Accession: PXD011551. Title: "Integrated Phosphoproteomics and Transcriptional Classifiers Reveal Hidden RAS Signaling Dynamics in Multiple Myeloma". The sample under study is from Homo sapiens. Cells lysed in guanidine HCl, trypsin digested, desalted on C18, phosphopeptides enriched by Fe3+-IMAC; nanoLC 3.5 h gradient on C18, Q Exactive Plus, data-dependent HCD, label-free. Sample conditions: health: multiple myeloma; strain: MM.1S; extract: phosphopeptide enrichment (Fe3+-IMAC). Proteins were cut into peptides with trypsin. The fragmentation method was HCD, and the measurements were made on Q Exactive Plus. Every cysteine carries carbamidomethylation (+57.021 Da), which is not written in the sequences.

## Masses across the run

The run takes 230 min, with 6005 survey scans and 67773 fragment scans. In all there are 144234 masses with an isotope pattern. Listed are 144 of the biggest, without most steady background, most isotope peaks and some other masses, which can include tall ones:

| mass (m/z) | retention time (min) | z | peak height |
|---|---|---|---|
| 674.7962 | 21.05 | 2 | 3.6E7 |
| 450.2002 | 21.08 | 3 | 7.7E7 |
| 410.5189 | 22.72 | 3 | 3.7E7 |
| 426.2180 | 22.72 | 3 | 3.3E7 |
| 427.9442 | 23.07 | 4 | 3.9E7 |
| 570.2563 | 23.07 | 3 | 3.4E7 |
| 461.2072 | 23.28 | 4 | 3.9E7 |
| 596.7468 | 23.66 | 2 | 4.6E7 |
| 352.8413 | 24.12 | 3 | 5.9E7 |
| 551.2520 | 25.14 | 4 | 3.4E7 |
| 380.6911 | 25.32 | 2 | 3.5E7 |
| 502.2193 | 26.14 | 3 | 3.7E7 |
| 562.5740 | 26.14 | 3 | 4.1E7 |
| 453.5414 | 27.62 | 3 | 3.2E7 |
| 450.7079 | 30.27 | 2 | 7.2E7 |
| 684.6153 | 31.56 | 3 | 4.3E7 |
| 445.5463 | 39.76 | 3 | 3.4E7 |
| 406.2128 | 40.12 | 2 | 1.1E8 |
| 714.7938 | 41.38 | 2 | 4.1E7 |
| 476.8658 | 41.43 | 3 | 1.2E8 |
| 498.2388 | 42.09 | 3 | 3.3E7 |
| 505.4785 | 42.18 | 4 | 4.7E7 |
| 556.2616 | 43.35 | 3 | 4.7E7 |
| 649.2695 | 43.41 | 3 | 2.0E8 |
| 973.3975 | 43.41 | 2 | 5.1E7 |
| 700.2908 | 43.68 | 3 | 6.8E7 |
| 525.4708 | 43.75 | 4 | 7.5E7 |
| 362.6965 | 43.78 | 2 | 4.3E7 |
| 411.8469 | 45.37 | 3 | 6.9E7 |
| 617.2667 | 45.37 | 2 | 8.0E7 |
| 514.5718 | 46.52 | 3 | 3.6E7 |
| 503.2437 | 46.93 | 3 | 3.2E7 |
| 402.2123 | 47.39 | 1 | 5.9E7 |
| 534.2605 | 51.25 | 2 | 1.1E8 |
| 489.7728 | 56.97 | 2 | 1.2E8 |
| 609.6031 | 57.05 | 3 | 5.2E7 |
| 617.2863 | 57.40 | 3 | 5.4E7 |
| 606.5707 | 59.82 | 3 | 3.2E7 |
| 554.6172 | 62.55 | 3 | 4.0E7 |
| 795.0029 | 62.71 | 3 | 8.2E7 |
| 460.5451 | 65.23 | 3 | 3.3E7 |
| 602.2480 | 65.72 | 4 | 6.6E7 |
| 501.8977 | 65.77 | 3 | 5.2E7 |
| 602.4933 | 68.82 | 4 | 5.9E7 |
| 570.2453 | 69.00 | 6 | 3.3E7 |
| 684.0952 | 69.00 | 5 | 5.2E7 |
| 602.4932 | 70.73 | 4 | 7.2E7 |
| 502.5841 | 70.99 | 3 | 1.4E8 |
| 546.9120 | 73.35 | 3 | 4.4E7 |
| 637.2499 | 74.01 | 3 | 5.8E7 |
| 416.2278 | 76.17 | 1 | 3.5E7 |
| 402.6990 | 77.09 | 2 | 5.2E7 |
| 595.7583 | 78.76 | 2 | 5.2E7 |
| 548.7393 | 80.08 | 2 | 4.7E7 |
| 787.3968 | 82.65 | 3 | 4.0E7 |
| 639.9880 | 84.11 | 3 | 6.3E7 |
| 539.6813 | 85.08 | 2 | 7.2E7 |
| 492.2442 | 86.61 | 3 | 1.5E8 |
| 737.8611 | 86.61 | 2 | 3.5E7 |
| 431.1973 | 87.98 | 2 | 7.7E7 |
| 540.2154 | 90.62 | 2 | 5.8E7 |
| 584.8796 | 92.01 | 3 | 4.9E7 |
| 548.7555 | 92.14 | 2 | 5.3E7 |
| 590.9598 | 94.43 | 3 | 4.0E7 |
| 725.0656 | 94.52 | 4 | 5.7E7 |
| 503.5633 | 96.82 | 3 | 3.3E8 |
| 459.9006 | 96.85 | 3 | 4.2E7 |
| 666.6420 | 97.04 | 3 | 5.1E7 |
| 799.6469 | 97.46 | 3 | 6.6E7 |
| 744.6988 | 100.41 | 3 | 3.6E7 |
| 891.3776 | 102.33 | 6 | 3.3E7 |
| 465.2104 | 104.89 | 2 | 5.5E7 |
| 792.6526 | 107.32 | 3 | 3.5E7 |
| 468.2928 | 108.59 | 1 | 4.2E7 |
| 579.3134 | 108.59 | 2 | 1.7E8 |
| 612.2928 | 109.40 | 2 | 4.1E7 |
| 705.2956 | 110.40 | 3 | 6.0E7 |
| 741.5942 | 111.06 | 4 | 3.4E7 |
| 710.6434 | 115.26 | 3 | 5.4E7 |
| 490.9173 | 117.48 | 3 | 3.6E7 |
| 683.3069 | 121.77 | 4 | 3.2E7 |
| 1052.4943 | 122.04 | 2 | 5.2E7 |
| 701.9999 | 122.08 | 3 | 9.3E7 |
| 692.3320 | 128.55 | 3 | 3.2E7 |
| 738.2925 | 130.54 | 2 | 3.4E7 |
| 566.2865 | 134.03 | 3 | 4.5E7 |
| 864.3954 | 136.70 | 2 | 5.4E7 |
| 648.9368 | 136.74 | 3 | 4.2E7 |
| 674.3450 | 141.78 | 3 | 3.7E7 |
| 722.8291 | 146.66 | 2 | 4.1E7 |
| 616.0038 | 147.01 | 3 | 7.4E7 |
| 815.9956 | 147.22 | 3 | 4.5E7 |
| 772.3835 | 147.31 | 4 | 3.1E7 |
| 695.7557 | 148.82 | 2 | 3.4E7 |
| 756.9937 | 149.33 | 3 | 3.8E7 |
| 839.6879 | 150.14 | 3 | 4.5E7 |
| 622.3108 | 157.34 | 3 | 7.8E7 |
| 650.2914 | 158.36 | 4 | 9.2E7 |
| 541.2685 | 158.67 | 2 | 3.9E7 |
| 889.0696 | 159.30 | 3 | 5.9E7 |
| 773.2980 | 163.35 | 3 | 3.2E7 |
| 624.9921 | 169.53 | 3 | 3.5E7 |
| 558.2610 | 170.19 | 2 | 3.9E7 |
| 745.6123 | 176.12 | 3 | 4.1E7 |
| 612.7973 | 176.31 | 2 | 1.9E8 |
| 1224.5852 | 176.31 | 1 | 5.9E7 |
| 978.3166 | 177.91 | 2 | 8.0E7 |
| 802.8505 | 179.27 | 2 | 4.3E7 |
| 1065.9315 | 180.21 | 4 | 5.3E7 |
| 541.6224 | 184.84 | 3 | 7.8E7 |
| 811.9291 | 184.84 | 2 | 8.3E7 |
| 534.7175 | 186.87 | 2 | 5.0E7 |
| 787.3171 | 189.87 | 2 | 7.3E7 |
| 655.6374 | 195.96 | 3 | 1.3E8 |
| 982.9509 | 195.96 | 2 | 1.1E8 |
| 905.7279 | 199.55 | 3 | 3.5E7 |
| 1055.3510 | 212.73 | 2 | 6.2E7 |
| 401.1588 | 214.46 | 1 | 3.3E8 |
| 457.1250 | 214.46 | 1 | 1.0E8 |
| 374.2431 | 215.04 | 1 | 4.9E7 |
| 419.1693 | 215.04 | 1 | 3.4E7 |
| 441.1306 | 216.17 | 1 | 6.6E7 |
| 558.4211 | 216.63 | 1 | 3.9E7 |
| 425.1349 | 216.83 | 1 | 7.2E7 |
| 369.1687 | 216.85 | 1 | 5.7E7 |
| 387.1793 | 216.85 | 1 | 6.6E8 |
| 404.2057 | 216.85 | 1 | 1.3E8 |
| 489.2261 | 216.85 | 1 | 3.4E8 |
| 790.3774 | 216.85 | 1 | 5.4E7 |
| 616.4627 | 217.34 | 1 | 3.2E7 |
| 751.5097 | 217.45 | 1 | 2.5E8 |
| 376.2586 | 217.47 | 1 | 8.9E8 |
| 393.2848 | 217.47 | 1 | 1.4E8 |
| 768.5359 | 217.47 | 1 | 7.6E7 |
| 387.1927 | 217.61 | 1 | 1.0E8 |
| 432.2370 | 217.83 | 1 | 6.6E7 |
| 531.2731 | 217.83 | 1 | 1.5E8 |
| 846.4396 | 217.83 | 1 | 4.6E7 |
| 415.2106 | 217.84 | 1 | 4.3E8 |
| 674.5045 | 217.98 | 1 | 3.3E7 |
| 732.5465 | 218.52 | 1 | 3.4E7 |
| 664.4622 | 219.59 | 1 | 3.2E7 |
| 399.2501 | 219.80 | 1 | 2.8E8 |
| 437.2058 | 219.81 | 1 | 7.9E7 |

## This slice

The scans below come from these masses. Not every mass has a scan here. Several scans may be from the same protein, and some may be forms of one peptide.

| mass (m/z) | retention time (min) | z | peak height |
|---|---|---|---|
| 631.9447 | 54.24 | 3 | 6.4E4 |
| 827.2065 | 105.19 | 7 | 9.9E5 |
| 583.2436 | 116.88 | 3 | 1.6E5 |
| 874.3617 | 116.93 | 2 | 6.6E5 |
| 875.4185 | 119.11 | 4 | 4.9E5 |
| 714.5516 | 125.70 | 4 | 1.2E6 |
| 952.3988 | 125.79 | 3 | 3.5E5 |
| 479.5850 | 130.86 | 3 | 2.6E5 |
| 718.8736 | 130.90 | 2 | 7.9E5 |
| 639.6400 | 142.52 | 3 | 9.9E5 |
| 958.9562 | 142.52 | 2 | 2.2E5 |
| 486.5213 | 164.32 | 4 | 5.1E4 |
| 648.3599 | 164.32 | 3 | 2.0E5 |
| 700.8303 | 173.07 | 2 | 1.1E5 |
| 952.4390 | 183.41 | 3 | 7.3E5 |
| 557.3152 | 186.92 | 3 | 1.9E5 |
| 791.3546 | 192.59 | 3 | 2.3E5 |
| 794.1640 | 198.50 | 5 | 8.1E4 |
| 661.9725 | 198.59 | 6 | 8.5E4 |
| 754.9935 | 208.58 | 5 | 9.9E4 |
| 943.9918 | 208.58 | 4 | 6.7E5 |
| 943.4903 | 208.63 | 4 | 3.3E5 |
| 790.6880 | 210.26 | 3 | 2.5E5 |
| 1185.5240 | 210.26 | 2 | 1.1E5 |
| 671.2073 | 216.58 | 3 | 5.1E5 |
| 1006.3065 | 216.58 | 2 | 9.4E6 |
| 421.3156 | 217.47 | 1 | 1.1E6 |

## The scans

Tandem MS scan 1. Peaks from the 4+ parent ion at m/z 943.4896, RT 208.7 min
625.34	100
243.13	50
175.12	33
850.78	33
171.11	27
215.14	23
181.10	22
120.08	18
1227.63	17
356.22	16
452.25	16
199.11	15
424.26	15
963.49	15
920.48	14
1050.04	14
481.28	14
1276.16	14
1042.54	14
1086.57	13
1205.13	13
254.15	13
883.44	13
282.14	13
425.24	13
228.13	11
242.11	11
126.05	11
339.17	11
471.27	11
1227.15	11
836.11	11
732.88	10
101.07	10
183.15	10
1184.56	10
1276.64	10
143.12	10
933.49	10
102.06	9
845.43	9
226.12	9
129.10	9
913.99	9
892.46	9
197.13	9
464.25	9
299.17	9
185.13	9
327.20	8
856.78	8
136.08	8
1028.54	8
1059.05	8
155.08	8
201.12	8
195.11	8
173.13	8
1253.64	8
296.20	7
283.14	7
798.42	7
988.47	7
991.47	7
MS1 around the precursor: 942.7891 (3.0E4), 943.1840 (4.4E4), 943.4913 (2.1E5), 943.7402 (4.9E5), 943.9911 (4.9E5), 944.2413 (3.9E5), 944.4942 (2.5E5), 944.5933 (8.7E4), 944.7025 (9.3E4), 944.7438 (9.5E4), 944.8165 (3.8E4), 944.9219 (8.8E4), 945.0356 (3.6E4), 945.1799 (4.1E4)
Suggested sequence: LELASLGLGAPTPPSGLSQGPTSWLRPPPTS[+79.9663]PGPQAR
Posterior probability: 75%
Lower-ranked matches: LELASLGLGAPTPPSGLSQGPTSWLRPPPT[+79.9663]SPGPQAR (confidence 15%)
Matched peaks (best match): immonium Q = 101.07; immonium E = 102.06; y1 = 175.12; a2 = 215.14; internal-GAP = 226.12; internal-GLG = 228.13; internal-PSG = 242.11; b2 = 243.13; internal-PPS = 282.14; internal-QGP = 283.14; internal-GLGA = 299.17; internal-PPSG = 339.17; b3 = 356.22; internal-PPSGL = 452.25; y4 = 471.27; y6 = 625.34; y25³⁺ = 883.44; y9-H3PO4 = 892.46; y17-H3PO4²⁺ = 913.99; y20-H3PO4²⁺ = 1050.04

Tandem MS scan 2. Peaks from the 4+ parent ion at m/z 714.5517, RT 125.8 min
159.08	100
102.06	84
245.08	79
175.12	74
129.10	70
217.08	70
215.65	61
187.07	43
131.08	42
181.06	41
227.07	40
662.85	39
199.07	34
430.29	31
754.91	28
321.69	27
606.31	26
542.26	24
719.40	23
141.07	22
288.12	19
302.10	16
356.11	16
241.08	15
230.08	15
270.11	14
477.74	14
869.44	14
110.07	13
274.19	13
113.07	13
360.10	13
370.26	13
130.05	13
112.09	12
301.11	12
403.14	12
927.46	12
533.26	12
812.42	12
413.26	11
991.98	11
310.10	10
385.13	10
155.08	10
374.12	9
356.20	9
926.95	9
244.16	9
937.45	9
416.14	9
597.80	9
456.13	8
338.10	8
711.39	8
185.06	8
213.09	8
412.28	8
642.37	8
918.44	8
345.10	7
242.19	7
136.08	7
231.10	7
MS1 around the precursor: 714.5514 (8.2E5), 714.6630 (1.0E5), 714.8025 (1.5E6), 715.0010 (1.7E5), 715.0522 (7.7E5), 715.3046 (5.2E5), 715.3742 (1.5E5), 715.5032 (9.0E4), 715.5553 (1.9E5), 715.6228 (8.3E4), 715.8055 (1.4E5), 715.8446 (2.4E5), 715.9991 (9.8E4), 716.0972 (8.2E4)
Suggested sequence: TGEDEDEEDNDALLKENES[+79.9663]PDVRR
Posterior probability: 99%
Matched peaks: immonium E = 102.06; immonium R-NH3 = 112.09; a2 = 131.08; b2-H2O = 141.07; b2 = 159.08; y1 = 175.12; internal-GE = 187.07; internal-PD = 213.09; y3²⁺ = 215.65; internal-ED-CO = 217.08; internal-ED-H2O = 227.07; internal-DN = 230.08; internal-LK = 242.19; internal-ED = 245.08; b3-H2O = 270.11; b3 = 288.12; internal-NDA = 301.11; internal-GED = 302.10; y5²⁺ = 321.69; internal-DND = 345.10; internal-EDE-H2O = 356.11; y6-H3PO4²⁺ = 356.20; internal-DED = 360.10; internal-EDE = 374.12; b4-H2O = 385.13; b4 = 403.14; y3-H2O = 412.28; y3-NH3 = 413.26; internal-DNDA = 416.14; y3 = 430.29; y8-H3PO4²⁺ = 477.74; y9-H3PO4²⁺ = 542.26; y10-H3PO4²⁺ = 606.31; y5 = 642.37; y11-H3PO4²⁺ = 662.85; y6-H3PO4 = 711.39; y12-H3PO4²⁺ = 719.40; y13-H3PO4²⁺ = 754.91; y14-H3PO4²⁺ = 812.42; y15-H3PO4²⁺ = 869.44; y15²⁺ = 918.44; y16-H3PO4²⁺ = 926.95; y16-H3PO4²⁺ isotope = 927.46

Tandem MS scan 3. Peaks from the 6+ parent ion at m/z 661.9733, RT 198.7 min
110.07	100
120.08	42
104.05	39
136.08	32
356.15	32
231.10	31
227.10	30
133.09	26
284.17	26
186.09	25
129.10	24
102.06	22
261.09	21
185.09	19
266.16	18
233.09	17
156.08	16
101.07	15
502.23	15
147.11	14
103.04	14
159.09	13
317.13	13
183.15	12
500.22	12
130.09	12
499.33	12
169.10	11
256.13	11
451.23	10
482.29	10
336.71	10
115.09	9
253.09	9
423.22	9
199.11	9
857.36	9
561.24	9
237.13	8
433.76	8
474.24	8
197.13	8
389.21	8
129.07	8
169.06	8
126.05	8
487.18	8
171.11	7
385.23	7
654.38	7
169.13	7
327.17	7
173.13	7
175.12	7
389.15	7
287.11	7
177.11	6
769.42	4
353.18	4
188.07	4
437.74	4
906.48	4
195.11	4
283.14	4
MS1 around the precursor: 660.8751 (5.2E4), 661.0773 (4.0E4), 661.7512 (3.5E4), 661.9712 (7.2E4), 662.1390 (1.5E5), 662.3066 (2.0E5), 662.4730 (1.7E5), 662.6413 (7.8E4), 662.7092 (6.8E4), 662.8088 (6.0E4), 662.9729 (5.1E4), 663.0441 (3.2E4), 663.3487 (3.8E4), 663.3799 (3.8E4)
Suggested sequence: MELGAPEEMGQVPPLDSRPSS[+79.9663]PALY[+79.9663]FTHDASLVHK
Posterior probability: 15%
Lower-ranked matches: MELGAPEEMGQVPPLDSRPS[+79.9663]S[+79.9663]PALYFTHDASLVHK (confidence 10%); MELGAPEEMGQVPPLDS[+79.9663]RPSS[+79.9663]PALYFTHDASLVHK (confidence 10%); MELGAPEEMGQVPPLDSRPSS[+79.9663]PALYFT[+79.9663]HDASLVHK (confidence 10%); other (confidence 55%)
Matched peaks (best match): immonium Q = 101.07; immonium E = 102.06; immonium M = 104.05; immonium H = 110.07; immonium F = 120.08; y1-H2O = 129.10; y1-NH3 = 130.09; immonium Y = 136.08; y1 = 147.11; a2 = 233.09; b2 = 261.09; y2-H2O = 266.16; y2 = 284.17; internal-MGQ = 317.13; internal-PEE = 356.15; internal-PPLD = 423.22; a5 = 474.24; internal-PEEM = 487.18; b5 = 502.23; y6 = 654.38; y7 = 769.42; b8 = 857.36; y8 = 906.48

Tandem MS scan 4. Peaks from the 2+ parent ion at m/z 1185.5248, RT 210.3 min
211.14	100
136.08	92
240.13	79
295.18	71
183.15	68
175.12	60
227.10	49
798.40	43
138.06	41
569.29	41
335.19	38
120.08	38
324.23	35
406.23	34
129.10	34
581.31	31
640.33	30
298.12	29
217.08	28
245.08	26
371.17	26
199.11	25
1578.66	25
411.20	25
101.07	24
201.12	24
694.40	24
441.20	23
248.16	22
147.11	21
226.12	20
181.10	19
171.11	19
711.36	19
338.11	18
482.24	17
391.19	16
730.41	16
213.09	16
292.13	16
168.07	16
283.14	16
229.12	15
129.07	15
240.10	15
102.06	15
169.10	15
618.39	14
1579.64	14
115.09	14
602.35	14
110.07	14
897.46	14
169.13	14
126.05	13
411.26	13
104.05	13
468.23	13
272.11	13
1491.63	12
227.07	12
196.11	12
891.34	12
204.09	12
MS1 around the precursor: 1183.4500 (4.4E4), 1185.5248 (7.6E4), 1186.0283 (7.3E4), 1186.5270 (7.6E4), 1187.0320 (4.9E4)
Suggested sequence: VAS[+79.9663]MPLISSTCDMVSAAYASTK
Posterior probability: 99%
Matched peaks: immonium M = 104.05; y1-H2O = 129.10; immonium Y = 136.08; y1 = 147.11; b2 = 171.11; b3-H3PO4 = 240.13; y2 = 248.16; internal-PLI = 324.23; y3 = 335.19; b3 = 338.11; b4-H3PO4 = 371.17; y4 = 406.23; b5-H3PO4 = 468.23; y5 = 569.29; b6-H3PO4 = 581.31; y6 = 640.33; b7-H3PO4 = 694.40; y7 = 711.36; y8 = 798.40; y9 = 897.46; y14 = 1491.63; y15 = 1578.66

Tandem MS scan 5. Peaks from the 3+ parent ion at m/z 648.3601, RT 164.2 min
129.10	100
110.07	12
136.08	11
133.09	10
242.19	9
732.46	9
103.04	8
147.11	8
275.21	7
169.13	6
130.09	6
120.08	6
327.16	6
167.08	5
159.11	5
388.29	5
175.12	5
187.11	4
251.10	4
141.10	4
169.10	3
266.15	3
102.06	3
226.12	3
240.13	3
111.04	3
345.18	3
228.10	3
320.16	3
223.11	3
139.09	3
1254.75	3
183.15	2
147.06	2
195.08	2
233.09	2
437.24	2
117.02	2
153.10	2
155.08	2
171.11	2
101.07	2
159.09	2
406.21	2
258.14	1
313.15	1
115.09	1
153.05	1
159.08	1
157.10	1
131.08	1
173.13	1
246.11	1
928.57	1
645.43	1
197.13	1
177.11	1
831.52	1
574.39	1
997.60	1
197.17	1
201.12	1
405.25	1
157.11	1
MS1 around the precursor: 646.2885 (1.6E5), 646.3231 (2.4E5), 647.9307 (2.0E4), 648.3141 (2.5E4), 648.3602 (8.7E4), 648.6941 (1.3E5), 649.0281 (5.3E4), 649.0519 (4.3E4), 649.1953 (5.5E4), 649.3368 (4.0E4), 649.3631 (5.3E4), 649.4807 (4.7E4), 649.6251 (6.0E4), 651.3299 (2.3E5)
Suggested sequence: IKYSVGSLS[+79.9663]PVSASVLKK
Posterior probability: 85%
Lower-ranked matches: IKYSVGS[+79.9663]LSPVSASVLKK (confidence 5%)
Matched peaks (best match): y1-H2O = 129.10; y1-NH3 = 130.09; immonium Y = 136.08; y1 = 147.11; internal-SAS-H2O = 228.10; internal-GSL-H2O = 240.13; b2 = 242.19; internal-SAS = 246.11; internal-GSL = 258.14; y2 = 275.21; internal-VSAS = 345.18; y3 = 388.29; b3 = 405.25; y5 = 574.39; y6 = 645.43; y7 = 732.46; y8 = 831.52; y9 = 928.57; y10-H3PO4 = 997.60; y13-H3PO4 = 1254.75

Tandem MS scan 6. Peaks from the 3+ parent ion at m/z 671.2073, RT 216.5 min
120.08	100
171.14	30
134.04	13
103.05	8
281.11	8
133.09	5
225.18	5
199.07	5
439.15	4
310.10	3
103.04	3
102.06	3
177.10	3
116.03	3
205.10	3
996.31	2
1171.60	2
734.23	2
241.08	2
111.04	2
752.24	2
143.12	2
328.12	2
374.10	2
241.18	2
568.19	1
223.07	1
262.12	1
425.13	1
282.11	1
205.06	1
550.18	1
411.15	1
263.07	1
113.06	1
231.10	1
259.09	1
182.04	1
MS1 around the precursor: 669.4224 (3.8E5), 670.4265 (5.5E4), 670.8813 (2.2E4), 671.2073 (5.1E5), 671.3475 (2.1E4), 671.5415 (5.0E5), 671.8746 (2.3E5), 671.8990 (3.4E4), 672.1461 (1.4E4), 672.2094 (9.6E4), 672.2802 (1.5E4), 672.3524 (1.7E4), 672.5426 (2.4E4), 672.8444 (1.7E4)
Suggested sequence: EES[+79.9663]EES[+79.9663]DEDM[+15.9949]GFGLFD
Posterior probability: 90%
Matched peaks: a1 = 102.06; y1-H2O = 116.03; immonium F = 120.08; y1 = 134.04; internal-GF-CO = 177.10; internal-M[+15.9949]G = 205.06; internal-GF = 205.10; a2 = 231.10; b2-H2O = 241.08; b2 = 259.09; internal-GFG = 262.12; internal-DM[+15.9949] = 263.07; y2 = 281.11; b3-H3PO4 = 328.12

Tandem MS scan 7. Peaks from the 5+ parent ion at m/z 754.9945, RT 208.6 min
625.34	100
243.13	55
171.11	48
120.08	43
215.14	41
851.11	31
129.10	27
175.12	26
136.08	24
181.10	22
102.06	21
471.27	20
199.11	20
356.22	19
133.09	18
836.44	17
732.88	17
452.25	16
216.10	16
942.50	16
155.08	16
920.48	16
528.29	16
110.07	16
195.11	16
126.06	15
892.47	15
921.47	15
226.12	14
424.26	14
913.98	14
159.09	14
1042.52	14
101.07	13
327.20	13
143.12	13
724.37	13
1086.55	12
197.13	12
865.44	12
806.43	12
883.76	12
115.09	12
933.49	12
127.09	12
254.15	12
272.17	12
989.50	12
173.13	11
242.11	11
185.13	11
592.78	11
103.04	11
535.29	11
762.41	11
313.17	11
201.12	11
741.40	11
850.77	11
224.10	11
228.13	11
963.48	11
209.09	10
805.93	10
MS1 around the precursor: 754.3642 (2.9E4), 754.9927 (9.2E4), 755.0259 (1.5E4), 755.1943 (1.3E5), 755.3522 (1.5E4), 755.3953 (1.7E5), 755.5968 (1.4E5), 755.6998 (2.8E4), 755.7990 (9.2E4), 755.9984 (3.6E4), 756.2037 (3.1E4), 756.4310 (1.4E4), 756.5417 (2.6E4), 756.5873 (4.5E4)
Suggested sequence: LELASLGLGAPTPPSGLSQGPTSWLRPPPTS[+79.9663]PGPQAR
Posterior probability: 75%
Lower-ranked matches: LELASLGLGAPTPPSGLSQGPTSWLRPPPT[+79.9663]SPGPQAR (confidence 15%)
Matched peaks (best match): immonium Q = 101.07; immonium E = 102.06; immonium W = 159.09; y1 = 175.12; a2 = 215.14; internal-PSG-H2O = 224.10; internal-GAP = 226.12; internal-GLG = 228.13; internal-PSG = 242.11; b2 = 243.13; y6²⁺ = 313.17; b3 = 356.22; internal-PPSGL = 452.25; y4 = 471.27; y5 = 528.29; y11²⁺ = 592.78; y6 = 625.34; internal-PTSWLR = 741.40; y9-H3PO4 = 892.47; y17-H3PO4²⁺ = 913.98; y18-H3PO4²⁺ = 942.50; y32³⁺ = 1086.55

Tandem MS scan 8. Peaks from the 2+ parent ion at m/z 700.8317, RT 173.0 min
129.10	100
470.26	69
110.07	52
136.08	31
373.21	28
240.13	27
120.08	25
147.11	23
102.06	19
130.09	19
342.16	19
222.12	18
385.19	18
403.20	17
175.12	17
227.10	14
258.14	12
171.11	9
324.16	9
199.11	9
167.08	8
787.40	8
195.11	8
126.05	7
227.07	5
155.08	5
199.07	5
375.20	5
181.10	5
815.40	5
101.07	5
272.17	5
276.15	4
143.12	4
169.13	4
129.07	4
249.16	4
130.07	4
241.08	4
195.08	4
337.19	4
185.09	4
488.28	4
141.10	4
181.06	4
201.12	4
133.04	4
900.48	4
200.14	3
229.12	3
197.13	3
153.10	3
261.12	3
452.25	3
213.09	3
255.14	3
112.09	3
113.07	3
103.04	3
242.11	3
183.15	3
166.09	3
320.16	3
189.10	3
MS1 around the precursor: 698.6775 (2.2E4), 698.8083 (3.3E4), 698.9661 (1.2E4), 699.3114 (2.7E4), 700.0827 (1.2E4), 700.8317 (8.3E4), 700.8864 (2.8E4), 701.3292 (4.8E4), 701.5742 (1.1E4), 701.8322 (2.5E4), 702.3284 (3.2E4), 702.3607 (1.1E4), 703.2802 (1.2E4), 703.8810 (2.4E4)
Suggested sequence: [-17.0265]-QKYLSFT[+79.9663]PPEK
Posterior probability: 75%
Lower-ranked matches: [-17.0265]-QKYLS[+79.9663]FTPPEK (confidence 20%)
Matched peaks (best match): immonium Q = 101.07; immonium E = 102.06; immonium F = 120.08; y1-H2O = 129.10; y1-NH3 = 130.09; immonium Y = 136.08; y1 = 147.11; internal-PP = 195.11; internal-PE-CO = 199.11; internal-LS = 201.12; b2-H2O = 222.12; internal-PE = 227.10; b2 = 240.13; y2-H2O = 258.14; y2 = 276.15; internal-PPE = 324.16; y3 = 373.21; a3 = 375.20; b3-H2O = 385.19; b3 = 403.20; y4-H2O = 452.25; y4 = 470.26; y7-H3PO4 = 787.40; y8-H3PO4 = 900.48

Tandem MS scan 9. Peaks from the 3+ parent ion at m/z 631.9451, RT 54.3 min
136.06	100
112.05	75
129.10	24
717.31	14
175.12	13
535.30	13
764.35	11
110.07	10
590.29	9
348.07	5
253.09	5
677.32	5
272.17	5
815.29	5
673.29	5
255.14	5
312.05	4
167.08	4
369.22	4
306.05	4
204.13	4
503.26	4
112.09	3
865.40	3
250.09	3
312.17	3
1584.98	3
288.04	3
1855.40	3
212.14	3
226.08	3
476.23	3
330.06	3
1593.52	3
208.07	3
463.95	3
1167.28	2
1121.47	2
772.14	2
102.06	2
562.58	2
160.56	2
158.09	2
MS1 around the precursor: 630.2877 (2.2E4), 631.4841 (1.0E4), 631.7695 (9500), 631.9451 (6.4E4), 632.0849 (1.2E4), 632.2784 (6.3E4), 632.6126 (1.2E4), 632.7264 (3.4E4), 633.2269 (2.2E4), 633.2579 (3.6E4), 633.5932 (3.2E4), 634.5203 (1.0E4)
Suggested sequence: RTTSS[+79.9663]SDLTTSSSSSGPR
Posterior probability: 25%
Lower-ranked matches: RTTS[+79.9663]SSDLTTSSSSSGPR (confidence 25%); RTTSSS[+79.9663]DLTTSSSSSGPR (confidence 20%); RTT[+79.9663]SSSDLTTSSSSSGPR (confidence 10%); other (confidence 20%)
Matched peaks (best match): immonium R-NH3 = 112.09; y1-NH3 = 158.09; y1 = 175.12; y2-NH3 = 255.14; y2 = 272.17; y3-NH3 = 312.17; y5 = 503.26; y6 = 590.29; y7 = 677.32; b7-H3PO4 = 717.31; y8 = 764.35; b7 = 815.29; y9 = 865.40

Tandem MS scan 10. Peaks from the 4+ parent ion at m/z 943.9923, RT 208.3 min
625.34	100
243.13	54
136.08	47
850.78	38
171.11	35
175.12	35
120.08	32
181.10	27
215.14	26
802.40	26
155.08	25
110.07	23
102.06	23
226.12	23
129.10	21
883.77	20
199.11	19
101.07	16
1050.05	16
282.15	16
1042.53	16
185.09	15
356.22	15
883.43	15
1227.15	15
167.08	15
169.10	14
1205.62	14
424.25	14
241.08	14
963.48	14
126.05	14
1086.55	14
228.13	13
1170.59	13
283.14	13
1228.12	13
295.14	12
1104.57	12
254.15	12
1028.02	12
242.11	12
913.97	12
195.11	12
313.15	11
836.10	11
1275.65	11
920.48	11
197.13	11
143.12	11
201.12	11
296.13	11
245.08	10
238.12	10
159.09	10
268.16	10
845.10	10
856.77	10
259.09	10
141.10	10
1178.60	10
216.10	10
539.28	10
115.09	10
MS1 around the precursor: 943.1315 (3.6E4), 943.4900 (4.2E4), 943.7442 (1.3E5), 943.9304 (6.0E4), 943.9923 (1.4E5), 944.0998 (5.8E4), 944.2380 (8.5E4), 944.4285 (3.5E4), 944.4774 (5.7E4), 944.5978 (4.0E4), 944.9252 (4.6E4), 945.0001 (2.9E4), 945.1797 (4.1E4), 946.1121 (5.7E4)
Suggested sequence: LELASLGLGAPTPPSGLSQGPTSWLRPPPTS[+79.9663]PGPQAR picked at isotope +2
Posterior probability: 20%
Lower-ranked matches: LELASLGLGAPTPPSGLSQGPTS[+79.9663]WLRPPPTSPGPQAR picked at isotope +2 (confidence 15%); LELASLGLGAPTPPSGLSQGPT[+79.9663]SWLRPPPTSPGPQAR picked at isotope +2 (confidence 10%); LELASLGLGAPTPPSGLS[+79.9663]QGPTSWLRPPPTSPGPQAR picked at isotope +2 (confidence 5%); other (confidence 50%)
Matched peaks (best match): immonium Q = 101.07; immonium E = 102.06; immonium W = 159.09; y1 = 175.12; a2 = 215.14; internal-GAP = 226.12; internal-GLG = 228.13; internal-PSG = 242.11; b2 = 243.13; internal-PPS = 282.15; internal-QGP = 283.14; b3 = 356.22; internal-PPSGLS = 539.28; y6 = 625.34; y25³⁺ = 883.43; y32³⁺ = 1086.55; y23-H3PO4²⁺ = 1178.60; y24-H3PO4²⁺ = 1227.15; y25-H3PO4²⁺ = 1275.65

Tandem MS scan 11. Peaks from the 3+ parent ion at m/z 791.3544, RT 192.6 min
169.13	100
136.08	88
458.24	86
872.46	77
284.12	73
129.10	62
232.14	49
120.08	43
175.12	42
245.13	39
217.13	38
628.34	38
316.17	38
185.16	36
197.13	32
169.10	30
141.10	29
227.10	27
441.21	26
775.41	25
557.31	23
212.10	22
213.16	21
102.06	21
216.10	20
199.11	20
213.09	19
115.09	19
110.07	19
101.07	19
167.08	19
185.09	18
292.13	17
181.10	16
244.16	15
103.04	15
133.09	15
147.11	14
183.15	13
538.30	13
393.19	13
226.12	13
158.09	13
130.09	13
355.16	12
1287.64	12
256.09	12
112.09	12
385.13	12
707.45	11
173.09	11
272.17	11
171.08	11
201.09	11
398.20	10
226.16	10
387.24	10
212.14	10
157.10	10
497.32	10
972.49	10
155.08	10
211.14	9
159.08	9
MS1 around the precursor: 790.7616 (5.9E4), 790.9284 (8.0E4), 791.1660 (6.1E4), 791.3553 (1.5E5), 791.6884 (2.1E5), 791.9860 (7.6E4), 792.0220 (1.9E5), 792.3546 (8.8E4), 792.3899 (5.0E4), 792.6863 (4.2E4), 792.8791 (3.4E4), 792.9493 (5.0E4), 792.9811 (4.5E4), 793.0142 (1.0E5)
Suggested sequence: SAYQT[+79.9663]IDSAEAPADPFAVPEGR
Posterior probability: 40%
Lower-ranked matches: SAY[+79.9663]QTIDSAEAPADPFAVPEGR (confidence 20%); SAYQTIDS[+79.9663]AEAPADPFAVPEGR (confidence 15%); S[+79.9663]AYQTIDSAEAPADPFAVPEGR (confidence 10%)
Matched peaks (best match): immonium Q = 101.07; immonium E = 102.06; immonium R-NH3 = 112.09; immonium F = 120.08; immonium Y = 136.08; y1-NH3 = 158.09; b2 = 159.08; y1 = 175.12; y3²⁺ = 181.10; y2 = 232.14; internal-PAD = 284.12; internal-PFA = 316.17; internal-APAD = 355.16; y4-NH3 = 441.21; y4 = 458.24; y5 = 557.31; y6 = 628.34; y7 = 775.41; y8 = 872.46

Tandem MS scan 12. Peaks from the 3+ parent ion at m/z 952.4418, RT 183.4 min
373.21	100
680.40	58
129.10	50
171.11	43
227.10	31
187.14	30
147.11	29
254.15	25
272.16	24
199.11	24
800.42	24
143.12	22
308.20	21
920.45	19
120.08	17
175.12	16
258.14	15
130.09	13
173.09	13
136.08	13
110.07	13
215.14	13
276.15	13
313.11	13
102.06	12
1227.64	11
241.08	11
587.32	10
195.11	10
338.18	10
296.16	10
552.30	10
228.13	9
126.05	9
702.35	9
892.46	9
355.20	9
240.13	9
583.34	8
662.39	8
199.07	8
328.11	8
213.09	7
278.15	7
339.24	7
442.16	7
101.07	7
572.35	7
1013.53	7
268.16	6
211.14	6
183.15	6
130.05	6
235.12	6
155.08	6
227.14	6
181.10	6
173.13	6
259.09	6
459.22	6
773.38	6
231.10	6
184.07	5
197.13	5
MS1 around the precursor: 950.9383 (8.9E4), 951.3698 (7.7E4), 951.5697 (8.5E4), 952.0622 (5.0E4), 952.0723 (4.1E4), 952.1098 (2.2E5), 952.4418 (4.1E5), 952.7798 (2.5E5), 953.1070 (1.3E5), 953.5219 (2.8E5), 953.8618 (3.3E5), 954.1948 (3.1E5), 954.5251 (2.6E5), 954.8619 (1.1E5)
Suggested sequence: VATLNSEEES[+79.9663]DPPTYKDAFPPLPEK picked at isotope +1
Posterior probability: 65%
Lower-ranked matches: VATLNS[+79.9663]EEESDPPTYKDAFPPLPEK picked at isotope +1 (confidence 20%); other (confidence 15%)
Matched peaks (best match): immonium E = 102.06; immonium F = 120.08; y1-H2O = 129.10; y1-NH3 = 130.09; immonium Y = 136.08; a2 = 143.12; y1 = 147.11; internal-AT-H2O = 155.08; b2 = 171.11; internal-AT = 173.09; internal-PT-H2O = 181.10; internal-PL-CO = 183.15; internal-TL-CO = 187.14; internal-PP = 195.11; internal-TL-H2O = 197.13; internal-PT = 199.11; internal-PL = 211.14; internal-DP = 213.09; internal-TL = 215.14; internal-PE = 227.10; internal-LN = 228.13; internal-EE-CO = 231.10; internal-EE-H2O = 241.08; b3-H2O = 254.15; y2-H2O = 258.14; internal-EE = 259.09; b3 = 272.16; y2 = 276.15; internal-PPT-H2O = 278.15; internal-PPT = 296.16; internal-PPL = 308.20; y3-H2O = 355.20; y3 = 373.21; internal-PPTY = 459.22; y5 = 583.34; internal-PPTYK = 587.32; y6-H2O = 662.39; y6 = 680.40; y14²⁺ = 800.42; y9 = 1013.53

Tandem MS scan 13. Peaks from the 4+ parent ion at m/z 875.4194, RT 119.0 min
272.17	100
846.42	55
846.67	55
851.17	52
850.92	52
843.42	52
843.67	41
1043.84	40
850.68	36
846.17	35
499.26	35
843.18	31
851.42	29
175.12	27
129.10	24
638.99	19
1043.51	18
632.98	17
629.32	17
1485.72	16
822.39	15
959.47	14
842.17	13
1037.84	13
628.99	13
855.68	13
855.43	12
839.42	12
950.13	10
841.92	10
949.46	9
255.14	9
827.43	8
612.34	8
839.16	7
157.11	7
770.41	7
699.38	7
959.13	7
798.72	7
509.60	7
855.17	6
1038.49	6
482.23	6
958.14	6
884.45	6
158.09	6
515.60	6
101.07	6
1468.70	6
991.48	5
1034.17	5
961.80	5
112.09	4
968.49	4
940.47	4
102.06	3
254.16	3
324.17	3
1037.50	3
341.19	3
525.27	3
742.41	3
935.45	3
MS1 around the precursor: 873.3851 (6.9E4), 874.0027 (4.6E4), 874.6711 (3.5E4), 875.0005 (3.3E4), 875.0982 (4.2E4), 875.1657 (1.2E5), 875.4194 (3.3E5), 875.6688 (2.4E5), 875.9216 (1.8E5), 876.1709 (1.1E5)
Suggested sequence: RVQDLSAGGQGSLTDSGPERRPEGPGAQAPSS[+79.9663]PR picked at isotope +1
Posterior probability: 85%
Lower-ranked matches: RVQDLSAGGQGSLTDSGPERRPEGPGAQAPS[+79.9663]SPR picked at isotope +1 (confidence 5%)
Matched peaks (best match): immonium Q = 101.07; immonium E = 102.06; immonium R-NH3 = 112.09; y1-H2O = 157.11; y1-NH3 = 158.09; y1 = 175.12; y2-H2O = 254.16; y2-NH3 = 255.14; y2 = 272.17; y3-H3PO4 = 341.19; b4-NH3 = 482.23; b4 = 499.26; y5-H3PO4 = 525.27; b5 = 612.34; b6 = 699.38; a7 = 742.41; b7 = 770.41; b23³⁺ = 798.72; b8 = 827.43; prec-H3PO4⁴⁺ = 850.68; prec-H3PO4⁴⁺ isotope = 850.92; prec-H3PO4⁴⁺ 2nd isotope = 851.17; prec-H3PO4⁴⁺ 3rd isotope = 851.42; b9 = 884.45; b28³⁺ = 935.45; y10-H3PO4 = 949.46; b29³⁺ = 959.13; b29³⁺ isotope = 959.47; b30³⁺ = 991.48; b15-NH3 = 1468.70; b15 = 1485.72

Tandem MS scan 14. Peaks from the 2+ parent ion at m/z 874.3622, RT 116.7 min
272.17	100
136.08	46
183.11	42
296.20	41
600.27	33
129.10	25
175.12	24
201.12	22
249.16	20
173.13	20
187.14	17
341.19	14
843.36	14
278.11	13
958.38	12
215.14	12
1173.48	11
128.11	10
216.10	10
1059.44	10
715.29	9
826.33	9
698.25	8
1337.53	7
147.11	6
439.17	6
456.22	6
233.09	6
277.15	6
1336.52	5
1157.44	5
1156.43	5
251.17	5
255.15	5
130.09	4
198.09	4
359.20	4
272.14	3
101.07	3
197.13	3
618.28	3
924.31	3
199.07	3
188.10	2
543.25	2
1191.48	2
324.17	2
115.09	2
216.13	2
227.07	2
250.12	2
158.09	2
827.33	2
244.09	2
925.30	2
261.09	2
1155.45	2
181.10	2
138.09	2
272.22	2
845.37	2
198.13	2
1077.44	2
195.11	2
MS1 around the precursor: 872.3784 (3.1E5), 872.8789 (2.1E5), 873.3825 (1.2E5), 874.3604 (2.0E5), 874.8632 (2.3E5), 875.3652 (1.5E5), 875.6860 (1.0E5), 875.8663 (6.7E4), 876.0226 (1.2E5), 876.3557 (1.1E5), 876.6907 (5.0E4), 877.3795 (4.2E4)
Suggested sequence: VTLYNTDQDGSDS[+79.9663]PR
Posterior probability: 99%
Matched peaks: immonium Q = 101.07; immonium Y = 136.08; y1-NH3 = 158.09; a2 = 173.13; y1 = 175.12; b2-H2O = 183.11; internal-TL-CO = 187.14; internal-NT-CO = 188.10; internal-TL-H2O = 197.13; internal-NT-H2O = 198.09; b2 = 201.12; internal-TL = 215.14; internal-NT = 216.10; internal-DQ = 244.09; internal-LY-CO = 249.16; internal-YN-CO = 250.12; y2-NH3 = 255.15; y2 = 272.17; internal-LY = 277.15; internal-YN = 278.11; b3-H2O = 296.20; y3-H3PO4 = 341.19; y3 = 439.17; y4-H3PO4 = 456.22; y5-H3PO4 = 543.25; y6-H3PO4 = 600.27; y6 = 698.25; y7-H3PO4 = 715.29; y8-H3PO4 = 843.36; y8-NH3 = 924.31; y9-H3PO4 = 958.38; y10-H3PO4 = 1059.44; y11-H3PO4 = 1173.48

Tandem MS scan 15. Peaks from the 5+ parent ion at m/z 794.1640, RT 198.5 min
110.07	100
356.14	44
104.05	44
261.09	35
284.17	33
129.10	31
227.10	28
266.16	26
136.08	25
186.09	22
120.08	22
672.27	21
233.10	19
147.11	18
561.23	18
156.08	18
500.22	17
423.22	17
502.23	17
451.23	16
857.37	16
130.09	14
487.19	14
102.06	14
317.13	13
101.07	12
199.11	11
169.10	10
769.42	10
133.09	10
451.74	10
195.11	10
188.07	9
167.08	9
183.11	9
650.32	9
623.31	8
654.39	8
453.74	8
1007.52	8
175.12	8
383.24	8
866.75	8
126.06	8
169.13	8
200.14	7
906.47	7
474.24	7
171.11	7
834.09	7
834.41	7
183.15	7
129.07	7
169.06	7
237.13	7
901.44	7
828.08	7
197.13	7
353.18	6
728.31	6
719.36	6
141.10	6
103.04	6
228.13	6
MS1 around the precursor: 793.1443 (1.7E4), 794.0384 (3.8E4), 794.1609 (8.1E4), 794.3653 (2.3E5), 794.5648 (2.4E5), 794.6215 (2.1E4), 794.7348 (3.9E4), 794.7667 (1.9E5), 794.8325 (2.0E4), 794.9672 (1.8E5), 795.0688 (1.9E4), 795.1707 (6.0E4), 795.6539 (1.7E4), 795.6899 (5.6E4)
Suggested sequence: MELGAPEEMGQVPPLDS[+79.9663]RPSS[+79.9663]PALYFTHDASLVHK
Posterior probability: 25%
Lower-ranked matches: MELGAPEEMGQVPPLDSRPS[+79.9663]S[+79.9663]PALYFTHDASLVHK (confidence 25%); MELGAPEEMGQVPPLDSRPSS[+79.9663]PALY[+79.9663]FTHDASLVHK (confidence 15%); MELGAPEEMGQVPPLDS[+79.9663]RPS[+79.9663]SPALYFTHDASLVHK (confidence 5%); other (confidence 30%)
Matched peaks (best match): immonium Q = 101.07; immonium E = 102.06; immonium M = 104.05; immonium H = 110.07; immonium F = 120.08; internal-GA = 129.07; y1-H2O = 129.10; y1-NH3 = 130.09; immonium Y = 136.08; internal-AP-CO = 141.10; y1 = 147.11; internal-AP = 169.10; internal-VP-CO = 169.13; internal-LG = 171.11; internal-GQ = 186.09; internal-PP = 195.11; internal-VP = 197.13; internal-PE-CO = 199.11; internal-QV-CO = 200.14; internal-PE = 227.10; internal-QV = 228.13; a2 = 233.10; internal-VH = 237.13; b2 = 261.09; y2-H2O = 266.16; y2 = 284.17; internal-MGQ = 317.13; internal-PEE = 356.14; y3 = 383.24; internal-PPLD = 423.22; y8²⁺ = 453.74; a5 = 474.24; internal-PEEM = 487.19; b5 = 502.23; y11-H2O²⁺ = 650.32; y6 = 654.39; internal-PEEMGQ = 672.27; y7 = 769.42; b8 = 857.37; y8 = 906.47; y9 = 1007.52

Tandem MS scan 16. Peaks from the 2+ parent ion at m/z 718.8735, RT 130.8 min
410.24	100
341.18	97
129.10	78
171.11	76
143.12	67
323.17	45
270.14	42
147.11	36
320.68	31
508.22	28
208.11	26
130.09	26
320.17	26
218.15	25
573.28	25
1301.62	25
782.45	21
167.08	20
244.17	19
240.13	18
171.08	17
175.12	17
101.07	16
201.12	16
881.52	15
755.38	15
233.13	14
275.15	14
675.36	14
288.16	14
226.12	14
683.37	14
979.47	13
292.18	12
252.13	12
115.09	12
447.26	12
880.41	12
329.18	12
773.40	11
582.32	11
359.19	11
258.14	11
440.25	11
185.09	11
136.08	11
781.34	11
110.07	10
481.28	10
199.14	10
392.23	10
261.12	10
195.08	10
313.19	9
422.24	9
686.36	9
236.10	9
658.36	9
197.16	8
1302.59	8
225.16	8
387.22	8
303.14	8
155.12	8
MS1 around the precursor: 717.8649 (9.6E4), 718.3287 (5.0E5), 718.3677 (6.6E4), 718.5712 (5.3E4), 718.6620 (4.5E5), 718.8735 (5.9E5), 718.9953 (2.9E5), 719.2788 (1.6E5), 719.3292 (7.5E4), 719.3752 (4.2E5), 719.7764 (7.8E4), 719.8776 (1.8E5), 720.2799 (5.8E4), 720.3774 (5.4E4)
Suggested sequence: AVSTVVVTTAPS[+79.9663]PK
Posterior probability: 99%
Matched peaks: y1-H2O = 129.10; y1-NH3 = 130.09; a2 = 143.12; y1 = 147.11; b2 = 171.11; internal-VV = 199.14; internal-TV = 201.12; b3-H2O = 240.13; y2 = 244.17; internal-TAP-H2O = 252.13; b3 = 258.14; internal-TAP = 270.14; internal-VST = 288.16; y3-H3PO4 = 313.19; b4-H2O = 341.18; b4 = 359.19; internal-VSTV = 387.22; y4-H3PO4 = 410.24; b5-H2O = 440.25; y5-H3PO4 = 481.28; y4 = 508.22; y6-H3PO4 = 582.32; y7-H3PO4 = 683.37; y7 = 781.34; y8-H3PO4 = 782.45; y8 = 880.41; y9-H3PO4 = 881.52; y9 = 979.47

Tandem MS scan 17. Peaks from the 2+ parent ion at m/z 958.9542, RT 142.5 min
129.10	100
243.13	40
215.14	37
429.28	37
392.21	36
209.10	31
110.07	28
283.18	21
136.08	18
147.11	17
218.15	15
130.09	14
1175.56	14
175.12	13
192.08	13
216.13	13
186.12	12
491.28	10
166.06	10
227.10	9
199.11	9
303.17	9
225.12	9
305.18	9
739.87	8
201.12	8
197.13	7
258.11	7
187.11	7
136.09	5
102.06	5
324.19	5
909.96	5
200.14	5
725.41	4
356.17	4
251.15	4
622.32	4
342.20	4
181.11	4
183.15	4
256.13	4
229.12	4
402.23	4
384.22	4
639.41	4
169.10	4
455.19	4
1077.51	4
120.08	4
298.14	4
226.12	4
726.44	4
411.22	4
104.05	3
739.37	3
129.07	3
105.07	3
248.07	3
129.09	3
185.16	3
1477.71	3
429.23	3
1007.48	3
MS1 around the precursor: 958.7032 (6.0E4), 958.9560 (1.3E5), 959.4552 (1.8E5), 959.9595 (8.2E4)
Suggested sequence: ELVSSKVS[+79.9663]GAQEMVSSAK
Posterior probability: 95%
Matched peaks: a1 = 102.06; immonium M = 104.05; y1-H2O = 129.10; y1-NH3 = 130.09; y1 = 147.11; y2-H2O = 200.14; y2-NH3 = 201.12; a2 = 215.14; y2 = 218.15; b2-H2O = 225.12; b2 = 243.13; internal-SSK = 303.17; y3 = 305.18; b3-H2O = 324.19; b3 = 342.20; y4 = 392.21; internal-VSSK = 402.23; b4-H2O = 411.22; b4 = 429.23; y5 = 491.28; y6 = 622.32; y15-H3PO4²⁺ = 739.37; prec-H3PO4²⁺ = 909.96; y10 = 1007.48; y12-H3PO4 = 1175.56; y15-H3PO4 = 1477.71

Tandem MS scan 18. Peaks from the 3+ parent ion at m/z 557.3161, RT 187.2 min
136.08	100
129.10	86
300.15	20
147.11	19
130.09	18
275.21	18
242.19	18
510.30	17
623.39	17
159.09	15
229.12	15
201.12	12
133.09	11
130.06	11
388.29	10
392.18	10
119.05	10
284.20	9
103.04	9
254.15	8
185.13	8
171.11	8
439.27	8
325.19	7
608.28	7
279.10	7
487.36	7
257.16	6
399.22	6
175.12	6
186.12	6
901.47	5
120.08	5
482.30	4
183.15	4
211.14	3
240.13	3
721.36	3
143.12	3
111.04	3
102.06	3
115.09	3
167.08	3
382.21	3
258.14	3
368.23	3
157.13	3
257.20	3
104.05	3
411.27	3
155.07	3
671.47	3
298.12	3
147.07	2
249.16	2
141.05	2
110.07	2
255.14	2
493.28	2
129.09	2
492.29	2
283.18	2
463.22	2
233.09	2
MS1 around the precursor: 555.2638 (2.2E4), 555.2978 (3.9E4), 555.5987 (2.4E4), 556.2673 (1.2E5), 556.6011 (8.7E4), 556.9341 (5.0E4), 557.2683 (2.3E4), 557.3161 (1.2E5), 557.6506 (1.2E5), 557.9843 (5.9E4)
Suggested sequence: KGS[+79.9663]LAALYDLAVLKK
Posterior probability: 99%
Matched peaks: y1-H2O = 129.10; y1-NH3 = 130.09; immonium Y = 136.08; internal-AV-CO = 143.12; y1 = 147.11; internal-LA-CO = 157.13; internal-AV = 171.11; internal-LA = 185.13; b2 = 186.12; internal-DL-CO = 201.12; internal-DL = 229.12; internal-LK = 242.19; b3-H3PO4 = 255.14; y2-H2O = 257.20; y2 = 275.21; internal-YD = 279.10; internal-LAV = 284.20; internal-DLA = 300.15; b4-H3PO4 = 368.23; y3 = 388.29; internal-LYD = 392.18; internal-DLAV = 399.22; b5-H3PO4 = 439.27; y4 = 487.36; b6-H3PO4 = 510.30; b6 = 608.28; b7-H3PO4 = 623.39; y6 = 671.47; b7 = 721.36; b9-H3PO4 = 901.47

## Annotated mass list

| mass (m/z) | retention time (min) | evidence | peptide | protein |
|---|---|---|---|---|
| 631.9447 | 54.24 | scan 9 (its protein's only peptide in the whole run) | RTTSS[+79.9663]SDLTTSSSSSGPR (only a guess) | DCAF10, if the peptide is right (rests on one peptide) |
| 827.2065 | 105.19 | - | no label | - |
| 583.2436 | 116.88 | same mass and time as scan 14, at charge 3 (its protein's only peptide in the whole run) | VTLYNTDQDGSDS[+79.9663]PR | FOXJ3 (rests on one peptide) |
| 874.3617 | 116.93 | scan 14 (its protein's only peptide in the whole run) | VTLYNTDQDGSDS[+79.9663]PR | FOXJ3 (rests on one peptide) |
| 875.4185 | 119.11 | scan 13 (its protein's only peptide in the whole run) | RVQDLSAGGQGSLTDSGPERRPEGPGAQAPSS[+79.9663]PR picked at isotope +1 (site uncertain) | TXLNA (rests on one peptide) |
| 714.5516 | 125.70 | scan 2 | TGEDEDEEDNDALLKENES[+79.9663]PDVRR | THOC1 |
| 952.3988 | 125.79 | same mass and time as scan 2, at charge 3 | TGEDEDEEDNDALLKENES[+79.9663]PDVRR | THOC1 |
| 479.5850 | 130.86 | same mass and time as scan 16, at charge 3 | AVSTVVVTTAPS[+79.9663]PK | NFRKB |
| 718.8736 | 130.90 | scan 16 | AVSTVVVTTAPS[+79.9663]PK | NFRKB |
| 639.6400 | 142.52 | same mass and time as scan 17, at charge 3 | ELVSSKVS[+79.9663]GAQEMVSSAK | PLIN3 |
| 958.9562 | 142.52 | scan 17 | ELVSSKVS[+79.9663]GAQEMVSSAK | PLIN3 |
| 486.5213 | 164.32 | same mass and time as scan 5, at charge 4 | IKYSVGSLS[+79.9663]PVSASVLKK (site uncertain) | DBF4 |
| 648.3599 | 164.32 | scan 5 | IKYSVGSLS[+79.9663]PVSASVLKK (site uncertain) | DBF4 |
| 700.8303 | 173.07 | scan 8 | [-17.0265]-QKYLSFT[+79.9663]PPEK (site uncertain) | PAK2 |
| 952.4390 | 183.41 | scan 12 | VATLNSEEES[+79.9663]DPPTYKDAFPPLPEK picked at isotope +1 (site uncertain) | HDLBP |
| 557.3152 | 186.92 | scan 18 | KGS[+79.9663]LAALYDLAVLKK | NFRKB |
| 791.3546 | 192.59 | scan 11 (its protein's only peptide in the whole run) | SAYQT[+79.9663]IDSAEAPADPFAVPEGR (site uncertain) | AGTRAP (rests on one peptide) |
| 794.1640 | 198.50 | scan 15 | MELGAPEEMGQVPPLDS[+79.9663]RPSS[+79.9663]PALYFTHDASLVHK (only a guess) | TSC22D4, if the peptide is right |
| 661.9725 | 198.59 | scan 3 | MELGAPEEMGQVPPLDSRPSS[+79.9663]PALY[+79.9663]FTHDASLVHK (only a guess) | TSC22D4, if the peptide is right |
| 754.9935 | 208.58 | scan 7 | LELASLGLGAPTPPSGLSQGPTSWLRPPPTS[+79.9663]PGPQAR (site uncertain) | TSC22D4 |
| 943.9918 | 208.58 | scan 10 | LELASLGLGAPTPPSGLSQGPTSWLRPPPTS[+79.9663]PGPQAR picked at isotope +2 (only a guess) | TSC22D4, if the peptide is right |
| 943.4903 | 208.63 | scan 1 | LELASLGLGAPTPPSGLSQGPTSWLRPPPTS[+79.9663]PGPQAR (site uncertain) | TSC22D4 |
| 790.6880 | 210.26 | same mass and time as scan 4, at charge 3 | VAS[+79.9663]MPLISSTCDMVSAAYASTK | PLIN3 |
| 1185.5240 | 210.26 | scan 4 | VAS[+79.9663]MPLISSTCDMVSAAYASTK | PLIN3 |
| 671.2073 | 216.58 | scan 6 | EES[+79.9663]EES[+79.9663]DEDM[+15.9949]GFGLFD | RPLP0 (or a close relative) |
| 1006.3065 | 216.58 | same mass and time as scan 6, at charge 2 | EES[+79.9663]EES[+79.9663]DEDM[+15.9949]GFGLFD | RPLP0 (or a close relative) |
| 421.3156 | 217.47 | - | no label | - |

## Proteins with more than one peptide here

- Scans 4 and 17: 2 peptides of Perilipin-3 (PLIN3, O60664). These scans cover residues 29-50 and 123-140 of its 434 residues.
- Scans 16 and 18: 2 peptides of Nuclear factor related to kappa-B-binding protein (NFRKB, Q6P4R8). These scans cover residues 296-310 and 1280-1293 of its 1299 residues.